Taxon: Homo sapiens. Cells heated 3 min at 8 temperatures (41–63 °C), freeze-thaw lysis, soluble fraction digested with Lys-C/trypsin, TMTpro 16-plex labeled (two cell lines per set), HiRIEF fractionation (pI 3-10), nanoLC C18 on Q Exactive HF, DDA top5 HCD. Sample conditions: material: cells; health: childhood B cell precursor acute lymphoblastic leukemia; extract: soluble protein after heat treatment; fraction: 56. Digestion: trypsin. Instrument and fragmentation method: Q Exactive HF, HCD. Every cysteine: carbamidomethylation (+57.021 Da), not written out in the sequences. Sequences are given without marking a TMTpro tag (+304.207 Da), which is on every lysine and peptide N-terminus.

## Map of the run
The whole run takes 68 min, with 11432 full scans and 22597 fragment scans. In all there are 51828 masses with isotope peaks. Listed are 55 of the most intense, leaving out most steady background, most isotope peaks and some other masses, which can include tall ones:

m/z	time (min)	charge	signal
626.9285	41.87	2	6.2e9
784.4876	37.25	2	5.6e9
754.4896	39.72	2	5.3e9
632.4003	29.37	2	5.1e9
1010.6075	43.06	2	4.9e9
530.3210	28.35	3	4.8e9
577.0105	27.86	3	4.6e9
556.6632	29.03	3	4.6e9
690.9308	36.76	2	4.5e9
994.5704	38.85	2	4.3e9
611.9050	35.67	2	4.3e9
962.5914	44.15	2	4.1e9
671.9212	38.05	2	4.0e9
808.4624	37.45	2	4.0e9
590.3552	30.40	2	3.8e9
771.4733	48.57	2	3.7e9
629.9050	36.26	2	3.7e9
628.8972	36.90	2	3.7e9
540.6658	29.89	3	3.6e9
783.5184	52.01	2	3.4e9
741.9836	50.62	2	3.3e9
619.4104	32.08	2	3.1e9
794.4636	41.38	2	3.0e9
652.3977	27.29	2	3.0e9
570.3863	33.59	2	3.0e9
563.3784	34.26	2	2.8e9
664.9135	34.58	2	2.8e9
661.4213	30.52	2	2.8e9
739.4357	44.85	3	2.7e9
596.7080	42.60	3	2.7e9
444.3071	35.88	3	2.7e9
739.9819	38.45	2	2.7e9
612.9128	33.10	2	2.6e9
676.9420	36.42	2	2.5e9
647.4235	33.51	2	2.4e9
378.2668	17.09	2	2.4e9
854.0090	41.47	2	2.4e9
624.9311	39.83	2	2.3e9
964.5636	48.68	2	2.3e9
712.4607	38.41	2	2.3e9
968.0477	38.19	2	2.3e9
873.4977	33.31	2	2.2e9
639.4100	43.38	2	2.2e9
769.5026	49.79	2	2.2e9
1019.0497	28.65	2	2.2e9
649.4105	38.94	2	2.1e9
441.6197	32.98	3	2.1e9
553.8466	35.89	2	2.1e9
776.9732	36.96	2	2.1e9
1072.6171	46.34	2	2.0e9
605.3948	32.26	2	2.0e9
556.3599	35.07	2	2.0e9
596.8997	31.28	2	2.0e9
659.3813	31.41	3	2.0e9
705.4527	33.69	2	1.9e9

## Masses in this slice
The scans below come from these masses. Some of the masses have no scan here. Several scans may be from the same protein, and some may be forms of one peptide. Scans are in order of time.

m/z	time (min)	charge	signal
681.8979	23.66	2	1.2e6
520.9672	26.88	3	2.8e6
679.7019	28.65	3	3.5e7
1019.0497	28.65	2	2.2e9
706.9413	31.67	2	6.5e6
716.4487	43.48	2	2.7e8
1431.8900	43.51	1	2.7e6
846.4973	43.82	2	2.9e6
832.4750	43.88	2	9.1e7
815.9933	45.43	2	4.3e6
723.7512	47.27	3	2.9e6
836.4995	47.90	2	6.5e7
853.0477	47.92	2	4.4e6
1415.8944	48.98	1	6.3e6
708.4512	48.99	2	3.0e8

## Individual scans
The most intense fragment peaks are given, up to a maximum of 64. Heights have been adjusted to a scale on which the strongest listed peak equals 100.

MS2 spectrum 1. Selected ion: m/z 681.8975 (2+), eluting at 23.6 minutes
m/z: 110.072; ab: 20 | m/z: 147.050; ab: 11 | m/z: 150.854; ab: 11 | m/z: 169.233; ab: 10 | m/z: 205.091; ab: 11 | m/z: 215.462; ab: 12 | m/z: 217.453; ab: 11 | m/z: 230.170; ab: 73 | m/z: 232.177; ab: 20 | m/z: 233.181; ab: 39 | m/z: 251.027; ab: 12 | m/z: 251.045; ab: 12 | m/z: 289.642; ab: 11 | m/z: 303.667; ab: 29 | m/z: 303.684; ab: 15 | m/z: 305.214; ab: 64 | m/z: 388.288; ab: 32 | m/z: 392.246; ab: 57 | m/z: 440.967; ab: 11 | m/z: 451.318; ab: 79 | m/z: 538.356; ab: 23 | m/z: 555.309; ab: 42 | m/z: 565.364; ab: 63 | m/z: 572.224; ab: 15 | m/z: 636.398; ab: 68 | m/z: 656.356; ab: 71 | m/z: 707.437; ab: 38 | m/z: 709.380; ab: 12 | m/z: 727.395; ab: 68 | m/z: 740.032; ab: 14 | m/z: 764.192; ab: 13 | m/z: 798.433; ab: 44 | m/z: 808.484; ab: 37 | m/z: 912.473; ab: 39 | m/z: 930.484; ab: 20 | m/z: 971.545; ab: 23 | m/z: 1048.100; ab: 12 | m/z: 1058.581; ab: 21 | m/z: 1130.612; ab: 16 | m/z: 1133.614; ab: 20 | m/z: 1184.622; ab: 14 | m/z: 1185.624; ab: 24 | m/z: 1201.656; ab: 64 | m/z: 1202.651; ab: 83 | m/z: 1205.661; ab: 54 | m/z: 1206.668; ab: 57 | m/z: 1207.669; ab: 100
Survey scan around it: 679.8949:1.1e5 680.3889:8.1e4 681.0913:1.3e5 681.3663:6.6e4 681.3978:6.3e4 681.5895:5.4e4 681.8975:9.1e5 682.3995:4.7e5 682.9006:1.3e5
Likeliest peptide: SYTAANK
ID confidence: 0.99
Other contenders: none in contention
Protein: Cytochrome c (CYCS, P99999)
Assigned peaks:
- 305.214: cleaved tag
- 392.246: b1
- 451.318: y1
- 555.309: b2
- 565.364: y2
- 636.398: y3
- 656.356: b3
- 707.437: y4
- 709.380: b4-H2O
- 727.395: b4
- 798.433: b5
- 808.484: y5
- 912.473: b6
- 971.545: y6

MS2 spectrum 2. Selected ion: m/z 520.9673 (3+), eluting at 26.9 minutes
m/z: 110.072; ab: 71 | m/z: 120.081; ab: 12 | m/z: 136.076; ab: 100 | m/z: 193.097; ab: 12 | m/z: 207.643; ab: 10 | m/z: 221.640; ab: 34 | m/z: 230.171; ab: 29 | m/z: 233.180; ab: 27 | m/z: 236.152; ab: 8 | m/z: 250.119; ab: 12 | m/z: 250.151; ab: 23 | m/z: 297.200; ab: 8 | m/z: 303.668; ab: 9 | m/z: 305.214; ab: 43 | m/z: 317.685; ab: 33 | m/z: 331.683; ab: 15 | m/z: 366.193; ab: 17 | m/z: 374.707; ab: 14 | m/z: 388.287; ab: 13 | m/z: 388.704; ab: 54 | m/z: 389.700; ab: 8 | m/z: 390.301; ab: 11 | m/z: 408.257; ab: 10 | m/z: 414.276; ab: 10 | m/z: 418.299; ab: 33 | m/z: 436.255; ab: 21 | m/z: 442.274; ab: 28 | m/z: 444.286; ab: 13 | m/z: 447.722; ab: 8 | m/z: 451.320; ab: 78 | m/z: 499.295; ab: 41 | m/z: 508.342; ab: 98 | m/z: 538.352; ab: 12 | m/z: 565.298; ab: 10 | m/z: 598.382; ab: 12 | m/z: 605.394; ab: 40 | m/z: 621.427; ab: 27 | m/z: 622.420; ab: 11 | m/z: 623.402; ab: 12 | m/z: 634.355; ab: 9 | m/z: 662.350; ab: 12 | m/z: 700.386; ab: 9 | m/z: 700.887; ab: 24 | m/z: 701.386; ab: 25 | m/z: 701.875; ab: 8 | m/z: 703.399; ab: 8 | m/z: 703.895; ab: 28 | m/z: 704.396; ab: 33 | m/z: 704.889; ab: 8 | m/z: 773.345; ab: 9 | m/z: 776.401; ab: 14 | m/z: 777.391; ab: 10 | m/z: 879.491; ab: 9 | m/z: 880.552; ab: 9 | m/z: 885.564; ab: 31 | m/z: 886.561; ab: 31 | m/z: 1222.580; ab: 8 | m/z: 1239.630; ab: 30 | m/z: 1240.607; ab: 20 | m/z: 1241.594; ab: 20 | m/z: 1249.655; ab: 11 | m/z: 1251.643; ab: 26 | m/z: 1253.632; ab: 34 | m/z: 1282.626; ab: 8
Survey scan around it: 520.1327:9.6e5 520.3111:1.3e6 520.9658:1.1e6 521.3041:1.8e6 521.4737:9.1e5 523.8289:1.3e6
Likeliest peptide: HGYNYLGK via the M+1 peak
ID confidence: 0.99
Other contenders: none in contention
Protein: DNA-directed RNA polymerase III subunit RPC2 (POLR3B, Q9NW08)
Assigned peaks:
- 110.072: imm(H)
- 136.076: imm(Y)
- 221.640: b1(2+)
- 250.151: b2(2+)
- 305.214: cleaved tag
- 331.683: b3(2+)
- 388.704: b4(2+)
- 414.276: a1
- 442.274: b1
- 451.320: y1
- 499.295: b2
- 508.342: y2
- 621.427: y3
- 776.401: b4

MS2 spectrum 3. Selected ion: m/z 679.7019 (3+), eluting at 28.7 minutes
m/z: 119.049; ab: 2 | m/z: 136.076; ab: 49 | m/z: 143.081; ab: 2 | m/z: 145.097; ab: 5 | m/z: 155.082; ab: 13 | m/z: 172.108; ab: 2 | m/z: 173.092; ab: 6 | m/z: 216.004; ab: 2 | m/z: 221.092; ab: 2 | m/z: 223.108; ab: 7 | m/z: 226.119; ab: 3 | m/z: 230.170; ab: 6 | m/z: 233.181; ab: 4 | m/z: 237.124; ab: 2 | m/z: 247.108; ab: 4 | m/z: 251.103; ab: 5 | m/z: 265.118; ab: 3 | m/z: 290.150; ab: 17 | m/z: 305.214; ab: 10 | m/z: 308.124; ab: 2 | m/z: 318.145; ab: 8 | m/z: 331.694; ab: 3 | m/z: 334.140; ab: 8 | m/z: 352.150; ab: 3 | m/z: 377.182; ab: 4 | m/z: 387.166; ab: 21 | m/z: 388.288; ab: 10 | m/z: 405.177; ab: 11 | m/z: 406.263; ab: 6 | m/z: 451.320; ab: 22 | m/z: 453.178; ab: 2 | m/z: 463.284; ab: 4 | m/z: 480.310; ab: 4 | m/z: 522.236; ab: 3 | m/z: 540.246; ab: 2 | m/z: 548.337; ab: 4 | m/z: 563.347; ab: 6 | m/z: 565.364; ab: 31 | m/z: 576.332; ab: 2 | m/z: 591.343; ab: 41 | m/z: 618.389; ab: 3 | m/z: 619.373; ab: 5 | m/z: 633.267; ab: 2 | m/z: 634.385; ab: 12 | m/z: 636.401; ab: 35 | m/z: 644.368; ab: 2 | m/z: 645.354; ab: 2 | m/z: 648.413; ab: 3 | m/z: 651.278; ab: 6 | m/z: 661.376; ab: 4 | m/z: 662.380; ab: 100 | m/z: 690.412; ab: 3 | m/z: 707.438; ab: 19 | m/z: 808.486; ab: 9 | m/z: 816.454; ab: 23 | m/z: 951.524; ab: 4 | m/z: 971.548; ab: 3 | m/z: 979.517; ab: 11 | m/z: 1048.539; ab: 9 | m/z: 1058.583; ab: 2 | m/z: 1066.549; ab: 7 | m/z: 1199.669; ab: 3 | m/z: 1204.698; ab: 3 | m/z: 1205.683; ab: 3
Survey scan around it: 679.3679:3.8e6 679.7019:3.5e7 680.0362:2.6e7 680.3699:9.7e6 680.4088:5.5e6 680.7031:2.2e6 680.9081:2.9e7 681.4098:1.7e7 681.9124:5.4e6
Against scan 1, the neutral mass is about 674.30 Da heavier. Recurring here: that scan's y1, y2, y3, y4, y5 and y6. Shifted by that mass: scan 1's b1 to 1066.549 (b8 here).
Likeliest peptide: TGQAPGYSYTAANK
ID confidence: 0.99
Other contenders: none in contention
Protein: Cytochrome c (CYCS, P99999)
Assigned peaks:
- 136.076: imm(Y)
- 143.081: int. AA
- 145.097: int. TA-CO
- 155.082: int. PG
- 173.092: int. TA
- 221.092: int. GY
- 223.108: int. YS-CO
- 226.119: int. APG
- 237.124: int. YT-CO
- 247.108: int. YT-H2O
- 251.103: int. YS
- 265.118: int. YT
- 305.214: cleaved tag
- 308.124: int. GYS
- 318.145: int. PGY
- 334.140: int. SYT-H2O
- 352.150: int. SYT
- 405.177: int. PGYS
- 406.263: b1
- 451.320: y1
- 463.284: b2
- 548.337: y2-NH3
- 563.347: a3
- 565.364: y2
- 591.343: b3
- 618.389: y3-H2O
- 619.373: y3-NH3
- 634.385: a4
- 636.401: y3
- 644.368: b4-H2O
- 645.354: b4-NH3
- 662.380: b4
- 690.412: y4-NH3
- 707.438: y4
- 808.486: y5
- 816.454: b6
- 951.524: a7
- 971.548: y6
- 979.517: b7
- 1048.539: b8-H2O
- 1058.583: y7
- 1066.549: b8

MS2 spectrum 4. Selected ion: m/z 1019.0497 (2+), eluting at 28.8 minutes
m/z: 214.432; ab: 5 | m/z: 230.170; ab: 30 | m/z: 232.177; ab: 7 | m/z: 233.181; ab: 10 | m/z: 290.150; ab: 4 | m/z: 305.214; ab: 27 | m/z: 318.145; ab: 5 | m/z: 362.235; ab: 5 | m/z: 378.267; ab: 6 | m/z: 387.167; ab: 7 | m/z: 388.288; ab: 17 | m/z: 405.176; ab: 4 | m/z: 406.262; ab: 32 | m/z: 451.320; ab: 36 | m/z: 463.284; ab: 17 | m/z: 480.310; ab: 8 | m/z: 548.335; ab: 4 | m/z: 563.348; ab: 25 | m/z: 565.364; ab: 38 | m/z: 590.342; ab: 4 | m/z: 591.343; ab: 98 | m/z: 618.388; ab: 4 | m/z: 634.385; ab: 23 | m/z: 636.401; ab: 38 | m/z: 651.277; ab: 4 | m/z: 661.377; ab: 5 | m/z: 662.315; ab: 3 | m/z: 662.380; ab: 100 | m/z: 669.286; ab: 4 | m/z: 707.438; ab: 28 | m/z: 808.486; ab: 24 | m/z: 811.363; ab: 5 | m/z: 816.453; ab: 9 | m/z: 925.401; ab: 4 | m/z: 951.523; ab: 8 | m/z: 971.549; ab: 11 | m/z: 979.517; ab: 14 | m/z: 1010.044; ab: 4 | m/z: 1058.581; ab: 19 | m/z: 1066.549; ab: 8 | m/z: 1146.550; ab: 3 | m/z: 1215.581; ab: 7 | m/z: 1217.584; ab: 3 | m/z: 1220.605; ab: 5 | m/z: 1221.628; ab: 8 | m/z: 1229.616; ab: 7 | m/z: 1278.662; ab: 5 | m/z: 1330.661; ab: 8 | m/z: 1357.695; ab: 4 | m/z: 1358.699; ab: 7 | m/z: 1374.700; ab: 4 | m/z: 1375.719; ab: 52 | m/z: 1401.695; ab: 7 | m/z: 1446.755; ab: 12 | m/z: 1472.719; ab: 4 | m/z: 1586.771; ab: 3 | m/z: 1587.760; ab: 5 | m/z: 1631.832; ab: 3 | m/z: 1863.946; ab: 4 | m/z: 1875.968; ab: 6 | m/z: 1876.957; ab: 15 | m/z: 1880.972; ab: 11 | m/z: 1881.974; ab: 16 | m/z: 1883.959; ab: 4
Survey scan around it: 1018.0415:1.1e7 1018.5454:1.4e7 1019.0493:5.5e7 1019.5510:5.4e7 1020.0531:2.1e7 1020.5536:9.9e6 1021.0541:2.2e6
Same neutral mass as scan 3, at another charge and at about the same time. Shared peaks include scan 3's b8, y1, y2, y3, y4, y5, y6 and y7.
Likeliest peptide: TGQAPGYSYTAANK
ID confidence: 0.99
Other contenders: none in contention
Protein: Cytochrome c (CYCS, P99999)
Assigned peaks:
- 305.214: cleaved tag
- 318.145: int. PGY
- 378.267: a1
- 405.176: int. PGYS
- 406.262: b1
- 451.320: y1
- 463.284: b2
- 548.335: y2-NH3
- 563.348: a3
- 565.364: y2
- 591.343: b3
- 618.388: y3-H2O
- 634.385: a4
- 636.401: y3
- 662.380: b4
- 669.286: int. PGYSYT
- 707.438: y4
- 808.486: y5
- 816.453: b6
- 951.523: a7
- 971.549: y6
- 979.517: b7
- 1010.044: prec-H2O(2+)
- 1058.581: y7
- 1066.549: b8
- 1229.616: b9
- 1278.662: y9
- 1330.661: b10
- 1358.699: y10-NH3
- 1375.719: y10
- 1401.695: b11
- 1446.755: y11
- 1586.771: b13
- 1631.832: y13

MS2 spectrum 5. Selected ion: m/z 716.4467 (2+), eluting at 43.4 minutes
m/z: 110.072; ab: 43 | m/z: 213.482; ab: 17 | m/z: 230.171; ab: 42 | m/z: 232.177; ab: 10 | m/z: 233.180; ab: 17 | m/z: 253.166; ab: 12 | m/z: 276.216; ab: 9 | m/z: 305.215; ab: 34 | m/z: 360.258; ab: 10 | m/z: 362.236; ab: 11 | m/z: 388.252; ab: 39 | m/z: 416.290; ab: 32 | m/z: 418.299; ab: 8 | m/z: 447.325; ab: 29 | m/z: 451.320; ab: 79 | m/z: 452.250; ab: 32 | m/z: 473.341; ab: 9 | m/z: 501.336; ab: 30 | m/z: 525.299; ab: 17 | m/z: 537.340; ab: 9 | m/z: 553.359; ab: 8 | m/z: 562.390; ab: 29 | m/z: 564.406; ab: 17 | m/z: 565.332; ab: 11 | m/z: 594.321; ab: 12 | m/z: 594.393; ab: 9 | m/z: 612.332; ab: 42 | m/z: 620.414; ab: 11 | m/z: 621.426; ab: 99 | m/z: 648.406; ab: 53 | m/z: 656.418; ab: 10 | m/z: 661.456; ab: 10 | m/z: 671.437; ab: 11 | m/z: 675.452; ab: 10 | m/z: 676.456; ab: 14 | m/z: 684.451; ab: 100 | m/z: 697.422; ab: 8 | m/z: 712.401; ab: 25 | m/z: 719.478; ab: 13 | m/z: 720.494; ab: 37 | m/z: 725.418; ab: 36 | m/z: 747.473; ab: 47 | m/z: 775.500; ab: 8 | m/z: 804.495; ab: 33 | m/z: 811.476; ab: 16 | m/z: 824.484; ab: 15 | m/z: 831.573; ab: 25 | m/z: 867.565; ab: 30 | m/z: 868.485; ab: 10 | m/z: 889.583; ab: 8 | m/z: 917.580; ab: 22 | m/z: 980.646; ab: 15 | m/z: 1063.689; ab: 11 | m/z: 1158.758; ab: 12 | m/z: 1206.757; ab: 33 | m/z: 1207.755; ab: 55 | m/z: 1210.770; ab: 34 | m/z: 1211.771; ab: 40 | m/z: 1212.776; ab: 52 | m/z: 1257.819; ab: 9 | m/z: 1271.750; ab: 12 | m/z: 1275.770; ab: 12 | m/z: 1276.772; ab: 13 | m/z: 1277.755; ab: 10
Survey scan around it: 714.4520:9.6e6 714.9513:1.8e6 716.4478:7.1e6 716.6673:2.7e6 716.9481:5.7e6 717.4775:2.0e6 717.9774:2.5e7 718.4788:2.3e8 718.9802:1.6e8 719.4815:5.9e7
Likeliest peptide: M(ox)IFVGIK
ID confidence: 0.99
Other contenders: none in contention
Protein: Cytochrome c (CYCS, P99999)
Assigned peaks:
- 305.215: cleaved tag
- 451.320: y1
- 452.250: b1
- 501.336: b2-CH4SO
- 537.340: a2
- 564.406: y2
- 565.332: b2
- 621.426: y3
- 648.406: b3-CH4SO
- 684.451: prec-CH4SO(2+)
- 712.401: b3
- 720.494: y4
- 747.473: b4-CH4SO
- 804.495: b5-CH4SO
- 811.476: b4
- 867.565: y5
- 868.485: b5
- 917.580: b6-CH4SO
- 980.646: y6

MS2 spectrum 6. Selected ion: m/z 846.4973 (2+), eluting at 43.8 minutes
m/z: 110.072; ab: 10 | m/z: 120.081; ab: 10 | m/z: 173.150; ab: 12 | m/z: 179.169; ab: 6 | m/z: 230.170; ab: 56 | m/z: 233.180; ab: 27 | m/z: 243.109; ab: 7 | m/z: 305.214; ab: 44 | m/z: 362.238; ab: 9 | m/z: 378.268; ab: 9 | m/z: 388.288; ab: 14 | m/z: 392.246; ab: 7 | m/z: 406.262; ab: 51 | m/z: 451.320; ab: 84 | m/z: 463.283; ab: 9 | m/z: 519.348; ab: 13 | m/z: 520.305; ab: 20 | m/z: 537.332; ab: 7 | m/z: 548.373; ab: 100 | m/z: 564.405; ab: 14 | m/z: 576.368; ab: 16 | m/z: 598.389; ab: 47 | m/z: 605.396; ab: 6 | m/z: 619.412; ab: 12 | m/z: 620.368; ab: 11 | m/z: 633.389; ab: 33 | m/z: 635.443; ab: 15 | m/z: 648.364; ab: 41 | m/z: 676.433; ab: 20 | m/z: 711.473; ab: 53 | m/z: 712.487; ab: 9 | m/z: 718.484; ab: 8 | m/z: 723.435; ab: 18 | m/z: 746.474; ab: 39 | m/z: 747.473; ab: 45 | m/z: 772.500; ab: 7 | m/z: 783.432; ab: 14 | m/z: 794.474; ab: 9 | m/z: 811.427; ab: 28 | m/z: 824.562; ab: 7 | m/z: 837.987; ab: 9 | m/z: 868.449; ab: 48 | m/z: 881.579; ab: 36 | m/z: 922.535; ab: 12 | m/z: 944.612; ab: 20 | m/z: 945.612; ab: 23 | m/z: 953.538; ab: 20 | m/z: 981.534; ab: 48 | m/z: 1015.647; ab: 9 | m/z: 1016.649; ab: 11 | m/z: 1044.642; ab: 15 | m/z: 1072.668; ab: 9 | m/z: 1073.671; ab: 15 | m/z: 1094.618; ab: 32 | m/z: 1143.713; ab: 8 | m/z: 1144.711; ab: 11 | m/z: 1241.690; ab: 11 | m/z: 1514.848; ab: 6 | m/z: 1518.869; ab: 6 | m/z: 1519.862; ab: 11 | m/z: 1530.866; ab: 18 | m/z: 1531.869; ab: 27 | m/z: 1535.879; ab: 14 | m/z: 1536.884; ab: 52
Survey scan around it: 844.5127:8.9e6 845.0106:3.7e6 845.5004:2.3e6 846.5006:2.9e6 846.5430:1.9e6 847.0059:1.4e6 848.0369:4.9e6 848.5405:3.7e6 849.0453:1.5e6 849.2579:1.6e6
Likeliest peptide: TNQYGILFK
ID confidence: 0.90
Other contenders: none in contention
Protein: Superkiller complex protein 8 (SKIC8, Q9GZS3)
Assigned peaks:
- 120.081: imm(F)
- 305.214: cleaved tag
- 378.268: a1
- 406.262: b1
- 451.320: y1
- 520.305: b2
- 598.389: y2
- 620.368: a3
- 648.364: b3
- 711.473: y3
- 783.432: a4
- 811.427: b4
- 824.562: y4
- 837.987: prec-NH3(2+)
- 868.449: b5
- 881.579: y5
- 953.538: a6
- 981.534: b6
- 1044.642: y6
- 1094.618: b7
- 1241.690: b8

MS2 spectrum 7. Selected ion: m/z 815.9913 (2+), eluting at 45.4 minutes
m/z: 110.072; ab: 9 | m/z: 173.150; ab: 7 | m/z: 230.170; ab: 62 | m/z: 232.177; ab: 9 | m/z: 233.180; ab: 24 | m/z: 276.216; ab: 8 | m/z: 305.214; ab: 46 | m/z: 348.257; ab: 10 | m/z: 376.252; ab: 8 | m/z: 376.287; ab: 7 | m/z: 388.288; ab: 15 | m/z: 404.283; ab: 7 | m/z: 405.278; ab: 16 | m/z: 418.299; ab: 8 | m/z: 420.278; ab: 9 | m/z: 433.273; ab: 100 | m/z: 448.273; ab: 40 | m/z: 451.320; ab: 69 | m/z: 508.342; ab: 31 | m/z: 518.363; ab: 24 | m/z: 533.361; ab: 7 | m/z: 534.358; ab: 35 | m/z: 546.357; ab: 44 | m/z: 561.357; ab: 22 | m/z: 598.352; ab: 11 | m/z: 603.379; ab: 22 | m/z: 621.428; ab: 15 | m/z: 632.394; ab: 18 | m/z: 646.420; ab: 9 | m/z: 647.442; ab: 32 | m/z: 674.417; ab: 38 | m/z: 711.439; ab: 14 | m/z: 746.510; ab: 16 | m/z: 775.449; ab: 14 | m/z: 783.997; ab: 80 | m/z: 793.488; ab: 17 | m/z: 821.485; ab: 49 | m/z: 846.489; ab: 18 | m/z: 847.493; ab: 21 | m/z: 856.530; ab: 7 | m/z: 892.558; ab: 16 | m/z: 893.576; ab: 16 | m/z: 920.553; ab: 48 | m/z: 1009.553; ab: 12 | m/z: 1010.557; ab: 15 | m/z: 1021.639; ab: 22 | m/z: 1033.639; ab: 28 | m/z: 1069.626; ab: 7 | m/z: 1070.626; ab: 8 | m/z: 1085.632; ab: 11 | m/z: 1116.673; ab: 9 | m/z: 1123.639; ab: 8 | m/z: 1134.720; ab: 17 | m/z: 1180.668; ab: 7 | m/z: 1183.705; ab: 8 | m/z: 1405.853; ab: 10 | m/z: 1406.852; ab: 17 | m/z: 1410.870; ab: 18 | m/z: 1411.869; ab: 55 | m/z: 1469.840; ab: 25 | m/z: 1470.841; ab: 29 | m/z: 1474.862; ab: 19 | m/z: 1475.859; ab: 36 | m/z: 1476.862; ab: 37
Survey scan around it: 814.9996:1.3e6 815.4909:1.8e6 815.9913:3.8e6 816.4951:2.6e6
Likeliest peptide: QIGAFVLM(ox)K
ID confidence: 0.90
Other contenders: none in contention
Protein: Stress-70 protein, mitochondrial (HSPA9, P38646)
Assigned peaks:
- 305.214: cleaved tag
- 405.278: a1
- 433.273: b1
- 451.320: y1
- 518.363: a2
- 534.358: y2-CH4SO
- 546.357: b2
- 598.352: y2
- 603.379: b3
- 646.420: a4
- 647.442: y3-CH4SO
- 674.417: b4
- 711.439: y3
- 746.510: y4-CH4SO
- 783.997: prec-CH4SO(2+)
- 793.488: y4-NH3
- 821.485: b5
- 892.558: a6
- 893.576: y5-CH4SO
- 920.553: b6
- 1021.639: y7-CH4SO
- 1033.639: b7
- 1085.632: y7
- 1116.673: b8-CH4SO
- 1134.720: y8-CH4SO
- 1180.668: b8

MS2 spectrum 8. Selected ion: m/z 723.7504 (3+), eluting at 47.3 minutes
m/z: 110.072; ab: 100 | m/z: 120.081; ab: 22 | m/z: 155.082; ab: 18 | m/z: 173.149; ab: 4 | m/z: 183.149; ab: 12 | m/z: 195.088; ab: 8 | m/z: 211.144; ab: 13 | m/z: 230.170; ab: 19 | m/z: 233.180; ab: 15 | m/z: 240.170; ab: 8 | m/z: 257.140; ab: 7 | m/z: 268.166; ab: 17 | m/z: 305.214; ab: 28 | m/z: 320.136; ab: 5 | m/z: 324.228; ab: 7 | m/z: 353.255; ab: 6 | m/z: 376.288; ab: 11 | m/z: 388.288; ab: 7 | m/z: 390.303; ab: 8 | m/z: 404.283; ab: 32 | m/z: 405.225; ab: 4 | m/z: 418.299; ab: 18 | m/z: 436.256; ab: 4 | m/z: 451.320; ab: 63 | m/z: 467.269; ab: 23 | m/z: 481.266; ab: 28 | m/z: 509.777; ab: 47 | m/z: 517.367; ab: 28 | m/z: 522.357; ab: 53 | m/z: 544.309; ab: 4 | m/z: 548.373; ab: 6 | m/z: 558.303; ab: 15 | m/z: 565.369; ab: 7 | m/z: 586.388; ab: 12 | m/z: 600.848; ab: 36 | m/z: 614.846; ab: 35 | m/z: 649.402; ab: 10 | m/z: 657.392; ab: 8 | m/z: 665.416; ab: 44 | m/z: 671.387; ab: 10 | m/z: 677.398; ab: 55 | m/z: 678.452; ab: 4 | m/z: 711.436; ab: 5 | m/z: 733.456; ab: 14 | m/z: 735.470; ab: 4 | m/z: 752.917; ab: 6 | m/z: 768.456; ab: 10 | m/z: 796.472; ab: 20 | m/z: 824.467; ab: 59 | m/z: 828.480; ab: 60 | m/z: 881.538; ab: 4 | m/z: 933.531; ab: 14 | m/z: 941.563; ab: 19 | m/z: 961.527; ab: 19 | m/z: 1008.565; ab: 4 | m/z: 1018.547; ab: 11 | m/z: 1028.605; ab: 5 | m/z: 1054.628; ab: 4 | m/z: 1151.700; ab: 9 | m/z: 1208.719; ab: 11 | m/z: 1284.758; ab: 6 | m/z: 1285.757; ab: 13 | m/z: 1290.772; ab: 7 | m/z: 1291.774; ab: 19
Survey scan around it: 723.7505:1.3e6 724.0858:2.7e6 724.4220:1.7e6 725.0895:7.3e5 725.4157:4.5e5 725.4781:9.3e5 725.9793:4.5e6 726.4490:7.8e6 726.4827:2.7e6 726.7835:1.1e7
Likeliest peptide: VLCFHGPLLYE(me)AK
ID confidence: 0.90
Other contenders: none in contention
Protein: Mortality factor 4-like protein 1 (MORF4L1, Q9UBU8)
Assigned peaks:
- 110.072: imm(H)
- 120.081: imm(F)
- 155.082: int. GP
- 183.149: int. PL-CO
- 195.088: int. HG
- 211.144: int. PL
- 268.166: int. GPL
- 305.214: cleaved tag
- 324.228: int. PLL
- 376.288: a1
- 404.283: b1
- 405.225: int. HGPL
- 451.320: y1
- 481.266: b5(2+)
- 509.777: b6(2+)
- 517.367: b2
- 522.357: y2
- 558.303: b7(2+)
- 614.846: b8(2+)
- 649.402: a3
- 665.416: y3
- 671.387: b9(2+)
- 677.398: b3
- 752.917: b10(2+)
- 796.472: a4
- 824.467: b4
- 828.480: y4
- 933.531: a5
- 941.563: y5
- 961.527: b5
- 1018.547: b6
- 1151.700: y7
- 1208.719: y8

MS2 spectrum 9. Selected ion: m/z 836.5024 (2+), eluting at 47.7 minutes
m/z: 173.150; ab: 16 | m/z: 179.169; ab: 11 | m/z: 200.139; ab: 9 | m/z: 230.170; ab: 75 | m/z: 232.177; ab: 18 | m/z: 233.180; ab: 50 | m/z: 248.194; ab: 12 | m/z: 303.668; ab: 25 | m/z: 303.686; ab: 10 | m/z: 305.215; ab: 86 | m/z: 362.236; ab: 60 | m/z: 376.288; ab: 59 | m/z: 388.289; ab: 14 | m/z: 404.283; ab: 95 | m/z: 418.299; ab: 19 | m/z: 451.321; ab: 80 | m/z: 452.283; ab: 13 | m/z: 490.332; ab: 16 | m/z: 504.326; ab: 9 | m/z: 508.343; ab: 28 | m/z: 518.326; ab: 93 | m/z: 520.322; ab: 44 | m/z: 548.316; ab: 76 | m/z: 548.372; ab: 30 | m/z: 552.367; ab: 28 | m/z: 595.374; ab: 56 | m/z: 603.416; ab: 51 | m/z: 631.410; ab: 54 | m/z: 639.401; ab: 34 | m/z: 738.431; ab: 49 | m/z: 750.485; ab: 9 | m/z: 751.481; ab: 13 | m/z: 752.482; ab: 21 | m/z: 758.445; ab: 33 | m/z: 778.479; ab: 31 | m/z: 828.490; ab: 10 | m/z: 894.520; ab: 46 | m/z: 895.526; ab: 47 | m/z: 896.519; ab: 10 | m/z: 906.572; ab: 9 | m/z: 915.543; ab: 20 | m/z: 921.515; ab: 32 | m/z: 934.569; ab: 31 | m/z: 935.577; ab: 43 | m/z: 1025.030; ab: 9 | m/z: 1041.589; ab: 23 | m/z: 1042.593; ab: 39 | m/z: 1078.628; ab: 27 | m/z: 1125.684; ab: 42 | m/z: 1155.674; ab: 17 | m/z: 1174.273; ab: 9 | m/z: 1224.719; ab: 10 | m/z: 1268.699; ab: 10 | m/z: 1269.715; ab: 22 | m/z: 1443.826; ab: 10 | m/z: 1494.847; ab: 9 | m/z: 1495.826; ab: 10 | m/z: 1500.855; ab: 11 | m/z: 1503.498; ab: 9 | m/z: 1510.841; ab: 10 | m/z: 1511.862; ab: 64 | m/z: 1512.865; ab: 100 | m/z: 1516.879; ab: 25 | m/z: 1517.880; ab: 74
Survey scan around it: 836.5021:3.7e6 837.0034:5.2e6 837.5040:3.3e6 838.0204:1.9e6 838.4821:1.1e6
Likeliest peptide: VNIFGVE(me)SGK
ID confidence: 0.90
Other contenders: none in contention
Protein: Superkiller complex protein 8 (SKIC8, Q9GZS3)
Assigned peaks:
- 305.215: cleaved tag
- 376.288: a1
- 404.283: b1
- 451.321: y1
- 490.332: a2
- 508.343: y2
- 518.326: b2
- 595.374: y3
- 603.416: a3
- 631.410: b3
- 738.431: y4
- 750.485: a4
- 778.479: b4
- 894.520: y6
- 895.526: y6 13C
- 906.572: a6
- 934.569: b6
- 1041.589: y7

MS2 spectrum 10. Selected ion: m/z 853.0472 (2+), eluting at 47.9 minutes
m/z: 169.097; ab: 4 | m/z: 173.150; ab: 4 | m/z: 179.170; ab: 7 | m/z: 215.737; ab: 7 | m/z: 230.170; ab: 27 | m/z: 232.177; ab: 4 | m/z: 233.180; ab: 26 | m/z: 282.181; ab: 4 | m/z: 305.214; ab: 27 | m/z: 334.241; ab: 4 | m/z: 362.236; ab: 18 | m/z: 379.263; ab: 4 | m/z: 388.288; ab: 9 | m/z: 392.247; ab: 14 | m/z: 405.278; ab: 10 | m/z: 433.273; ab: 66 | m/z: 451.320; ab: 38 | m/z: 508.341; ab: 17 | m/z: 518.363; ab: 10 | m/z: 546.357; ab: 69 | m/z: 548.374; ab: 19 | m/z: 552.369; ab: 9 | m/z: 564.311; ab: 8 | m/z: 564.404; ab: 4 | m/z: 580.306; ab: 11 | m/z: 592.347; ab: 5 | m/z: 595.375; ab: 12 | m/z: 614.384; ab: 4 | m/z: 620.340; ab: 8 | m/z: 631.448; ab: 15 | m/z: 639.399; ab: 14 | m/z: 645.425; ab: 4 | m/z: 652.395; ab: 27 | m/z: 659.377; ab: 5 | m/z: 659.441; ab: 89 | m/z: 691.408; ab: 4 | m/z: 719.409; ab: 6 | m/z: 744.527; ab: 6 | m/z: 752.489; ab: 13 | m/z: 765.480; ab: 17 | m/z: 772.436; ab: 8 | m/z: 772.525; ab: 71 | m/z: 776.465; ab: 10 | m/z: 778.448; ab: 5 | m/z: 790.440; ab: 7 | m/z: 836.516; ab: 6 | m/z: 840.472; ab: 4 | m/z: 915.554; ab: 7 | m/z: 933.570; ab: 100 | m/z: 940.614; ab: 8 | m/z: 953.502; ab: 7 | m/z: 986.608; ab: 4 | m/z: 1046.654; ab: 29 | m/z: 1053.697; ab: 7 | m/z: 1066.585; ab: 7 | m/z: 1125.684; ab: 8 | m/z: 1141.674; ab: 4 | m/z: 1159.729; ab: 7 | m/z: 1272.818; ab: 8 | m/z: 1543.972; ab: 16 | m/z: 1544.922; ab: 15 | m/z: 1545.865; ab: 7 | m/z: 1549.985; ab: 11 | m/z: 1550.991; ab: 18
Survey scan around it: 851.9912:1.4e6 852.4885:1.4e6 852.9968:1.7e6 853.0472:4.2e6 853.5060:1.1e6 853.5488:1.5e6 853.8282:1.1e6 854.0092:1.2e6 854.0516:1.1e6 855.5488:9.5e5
Likeliest peptide: QLILPALGSGK
ID confidence: 0.99
Other contenders: none in contention
Protein: Pseudouridylate synthase RPUSD4, mitochondrial (RPUSD4, Q96CM3)
Assigned peaks:
- 169.097: int. PA
- 282.181: int. LPA
- 305.214: cleaved tag
- 405.278: a1
- 433.273: b1
- 451.320: y1
- 508.341: y2
- 518.363: a2
- 546.357: b2
- 595.375: y3
- 631.448: a3
- 652.395: y4
- 659.441: b3
- 744.527: a4
- 765.480: y5
- 772.525: b4
- 836.516: y6
- 915.554: y7-H2O
- 933.570: y7
- 940.614: b6
- 1046.654: y8
- 1053.697: b7
- 1159.729: y9
- 1272.818: y10

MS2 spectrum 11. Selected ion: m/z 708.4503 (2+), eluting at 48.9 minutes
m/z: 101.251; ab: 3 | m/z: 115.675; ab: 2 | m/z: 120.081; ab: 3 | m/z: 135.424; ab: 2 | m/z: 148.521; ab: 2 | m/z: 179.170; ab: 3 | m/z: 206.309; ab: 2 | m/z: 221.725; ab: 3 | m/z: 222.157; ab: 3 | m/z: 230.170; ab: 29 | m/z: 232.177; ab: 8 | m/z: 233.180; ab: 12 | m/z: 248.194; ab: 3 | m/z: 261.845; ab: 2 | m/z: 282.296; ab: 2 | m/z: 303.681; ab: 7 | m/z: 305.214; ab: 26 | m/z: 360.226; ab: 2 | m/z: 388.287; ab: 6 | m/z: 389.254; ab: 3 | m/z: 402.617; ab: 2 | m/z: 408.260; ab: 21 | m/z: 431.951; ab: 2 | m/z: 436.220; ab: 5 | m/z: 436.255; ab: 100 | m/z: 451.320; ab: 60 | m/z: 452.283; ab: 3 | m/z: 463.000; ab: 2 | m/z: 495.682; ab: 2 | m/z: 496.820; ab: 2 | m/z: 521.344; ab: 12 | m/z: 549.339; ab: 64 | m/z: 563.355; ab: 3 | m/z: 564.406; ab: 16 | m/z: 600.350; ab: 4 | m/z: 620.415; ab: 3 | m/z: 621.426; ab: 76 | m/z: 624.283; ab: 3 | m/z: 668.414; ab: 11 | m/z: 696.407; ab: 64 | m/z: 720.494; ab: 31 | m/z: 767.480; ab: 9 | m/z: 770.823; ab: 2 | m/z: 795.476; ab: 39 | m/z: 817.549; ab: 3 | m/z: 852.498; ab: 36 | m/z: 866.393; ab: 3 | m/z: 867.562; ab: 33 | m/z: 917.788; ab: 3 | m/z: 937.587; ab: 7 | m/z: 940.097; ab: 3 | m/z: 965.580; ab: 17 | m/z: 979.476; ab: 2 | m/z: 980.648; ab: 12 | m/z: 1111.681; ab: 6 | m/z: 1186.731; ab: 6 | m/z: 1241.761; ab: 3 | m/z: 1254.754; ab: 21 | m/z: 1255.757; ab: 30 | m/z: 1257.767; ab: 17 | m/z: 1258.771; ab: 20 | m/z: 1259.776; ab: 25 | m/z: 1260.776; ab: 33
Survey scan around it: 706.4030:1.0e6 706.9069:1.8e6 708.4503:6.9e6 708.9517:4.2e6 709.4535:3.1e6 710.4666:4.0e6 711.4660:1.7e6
Compared with scan 5, this peptide measures about 15.99 Da lighter. Shared peaks include that scan's y1, y2, y3, y4, y5 and y6. Moved by the same mass: that scan's b1 to 436.255, b2 to 549.339, b3 to 696.407, b4 to 795.476, b5 to 852.498.
Likeliest peptide: MIFVGIK
ID confidence: 0.99
Other contenders: none in contention
Protein: Cytochrome c (CYCS, P99999)
Assigned peaks:
- 120.081: imm(F)
- 305.214: cleaved tag
- 360.226: int. IFV
- 408.260: a1
- 436.255: b1
- 451.320: y1
- 521.344: a2
- 549.339: b2
- 564.406: y2
- 621.426: y3
- 668.414: a3
- 696.407: b3
- 720.494: y4
- 767.480: a4
- 795.476: b4
- 852.498: b5
- 867.562: y5
- 937.587: a6
- 965.580: b6
- 980.648: y6

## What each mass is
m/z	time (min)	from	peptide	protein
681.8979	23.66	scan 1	SYTAANK	CYCS
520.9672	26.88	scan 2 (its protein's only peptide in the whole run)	HGYNYLGK via the M+1 peak	POLR3B (rests on one peptide)
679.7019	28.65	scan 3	TGQAPGYSYTAANK	CYCS
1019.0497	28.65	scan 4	TGQAPGYSYTAANK	CYCS
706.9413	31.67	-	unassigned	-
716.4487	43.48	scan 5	M(ox)IFVGIK	CYCS
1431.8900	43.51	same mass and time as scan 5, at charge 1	M(ox)IFVGIK	CYCS
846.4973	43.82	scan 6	TNQYGILFK	SKIC8
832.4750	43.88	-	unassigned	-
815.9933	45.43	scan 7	QIGAFVLM(ox)K	HSPA9
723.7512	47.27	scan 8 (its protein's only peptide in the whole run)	VLCFHGPLLYE(me)AK	MORF4L1 (rests on one peptide)
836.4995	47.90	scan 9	VNIFGVE(me)SGK	SKIC8
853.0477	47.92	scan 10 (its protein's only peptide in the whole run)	QLILPALGSGK	RPUSD4 (rests on one peptide)
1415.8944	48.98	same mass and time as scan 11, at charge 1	MIFVGIK	CYCS
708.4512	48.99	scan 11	MIFVGIK	CYCS

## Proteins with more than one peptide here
- Scans 1, 3, 4, 5 and 11: 3 peptides of Cytochrome c (CYCS, P99999). These scans cover residues 41-54 and 81-87 of its 105 residues.
- Scans 6 and 9: 2 peptides of Superkiller complex protein 8 (SKIC8, Q9GZS3). These scans cover residues 2-10 and 130-139 of its 305 residues.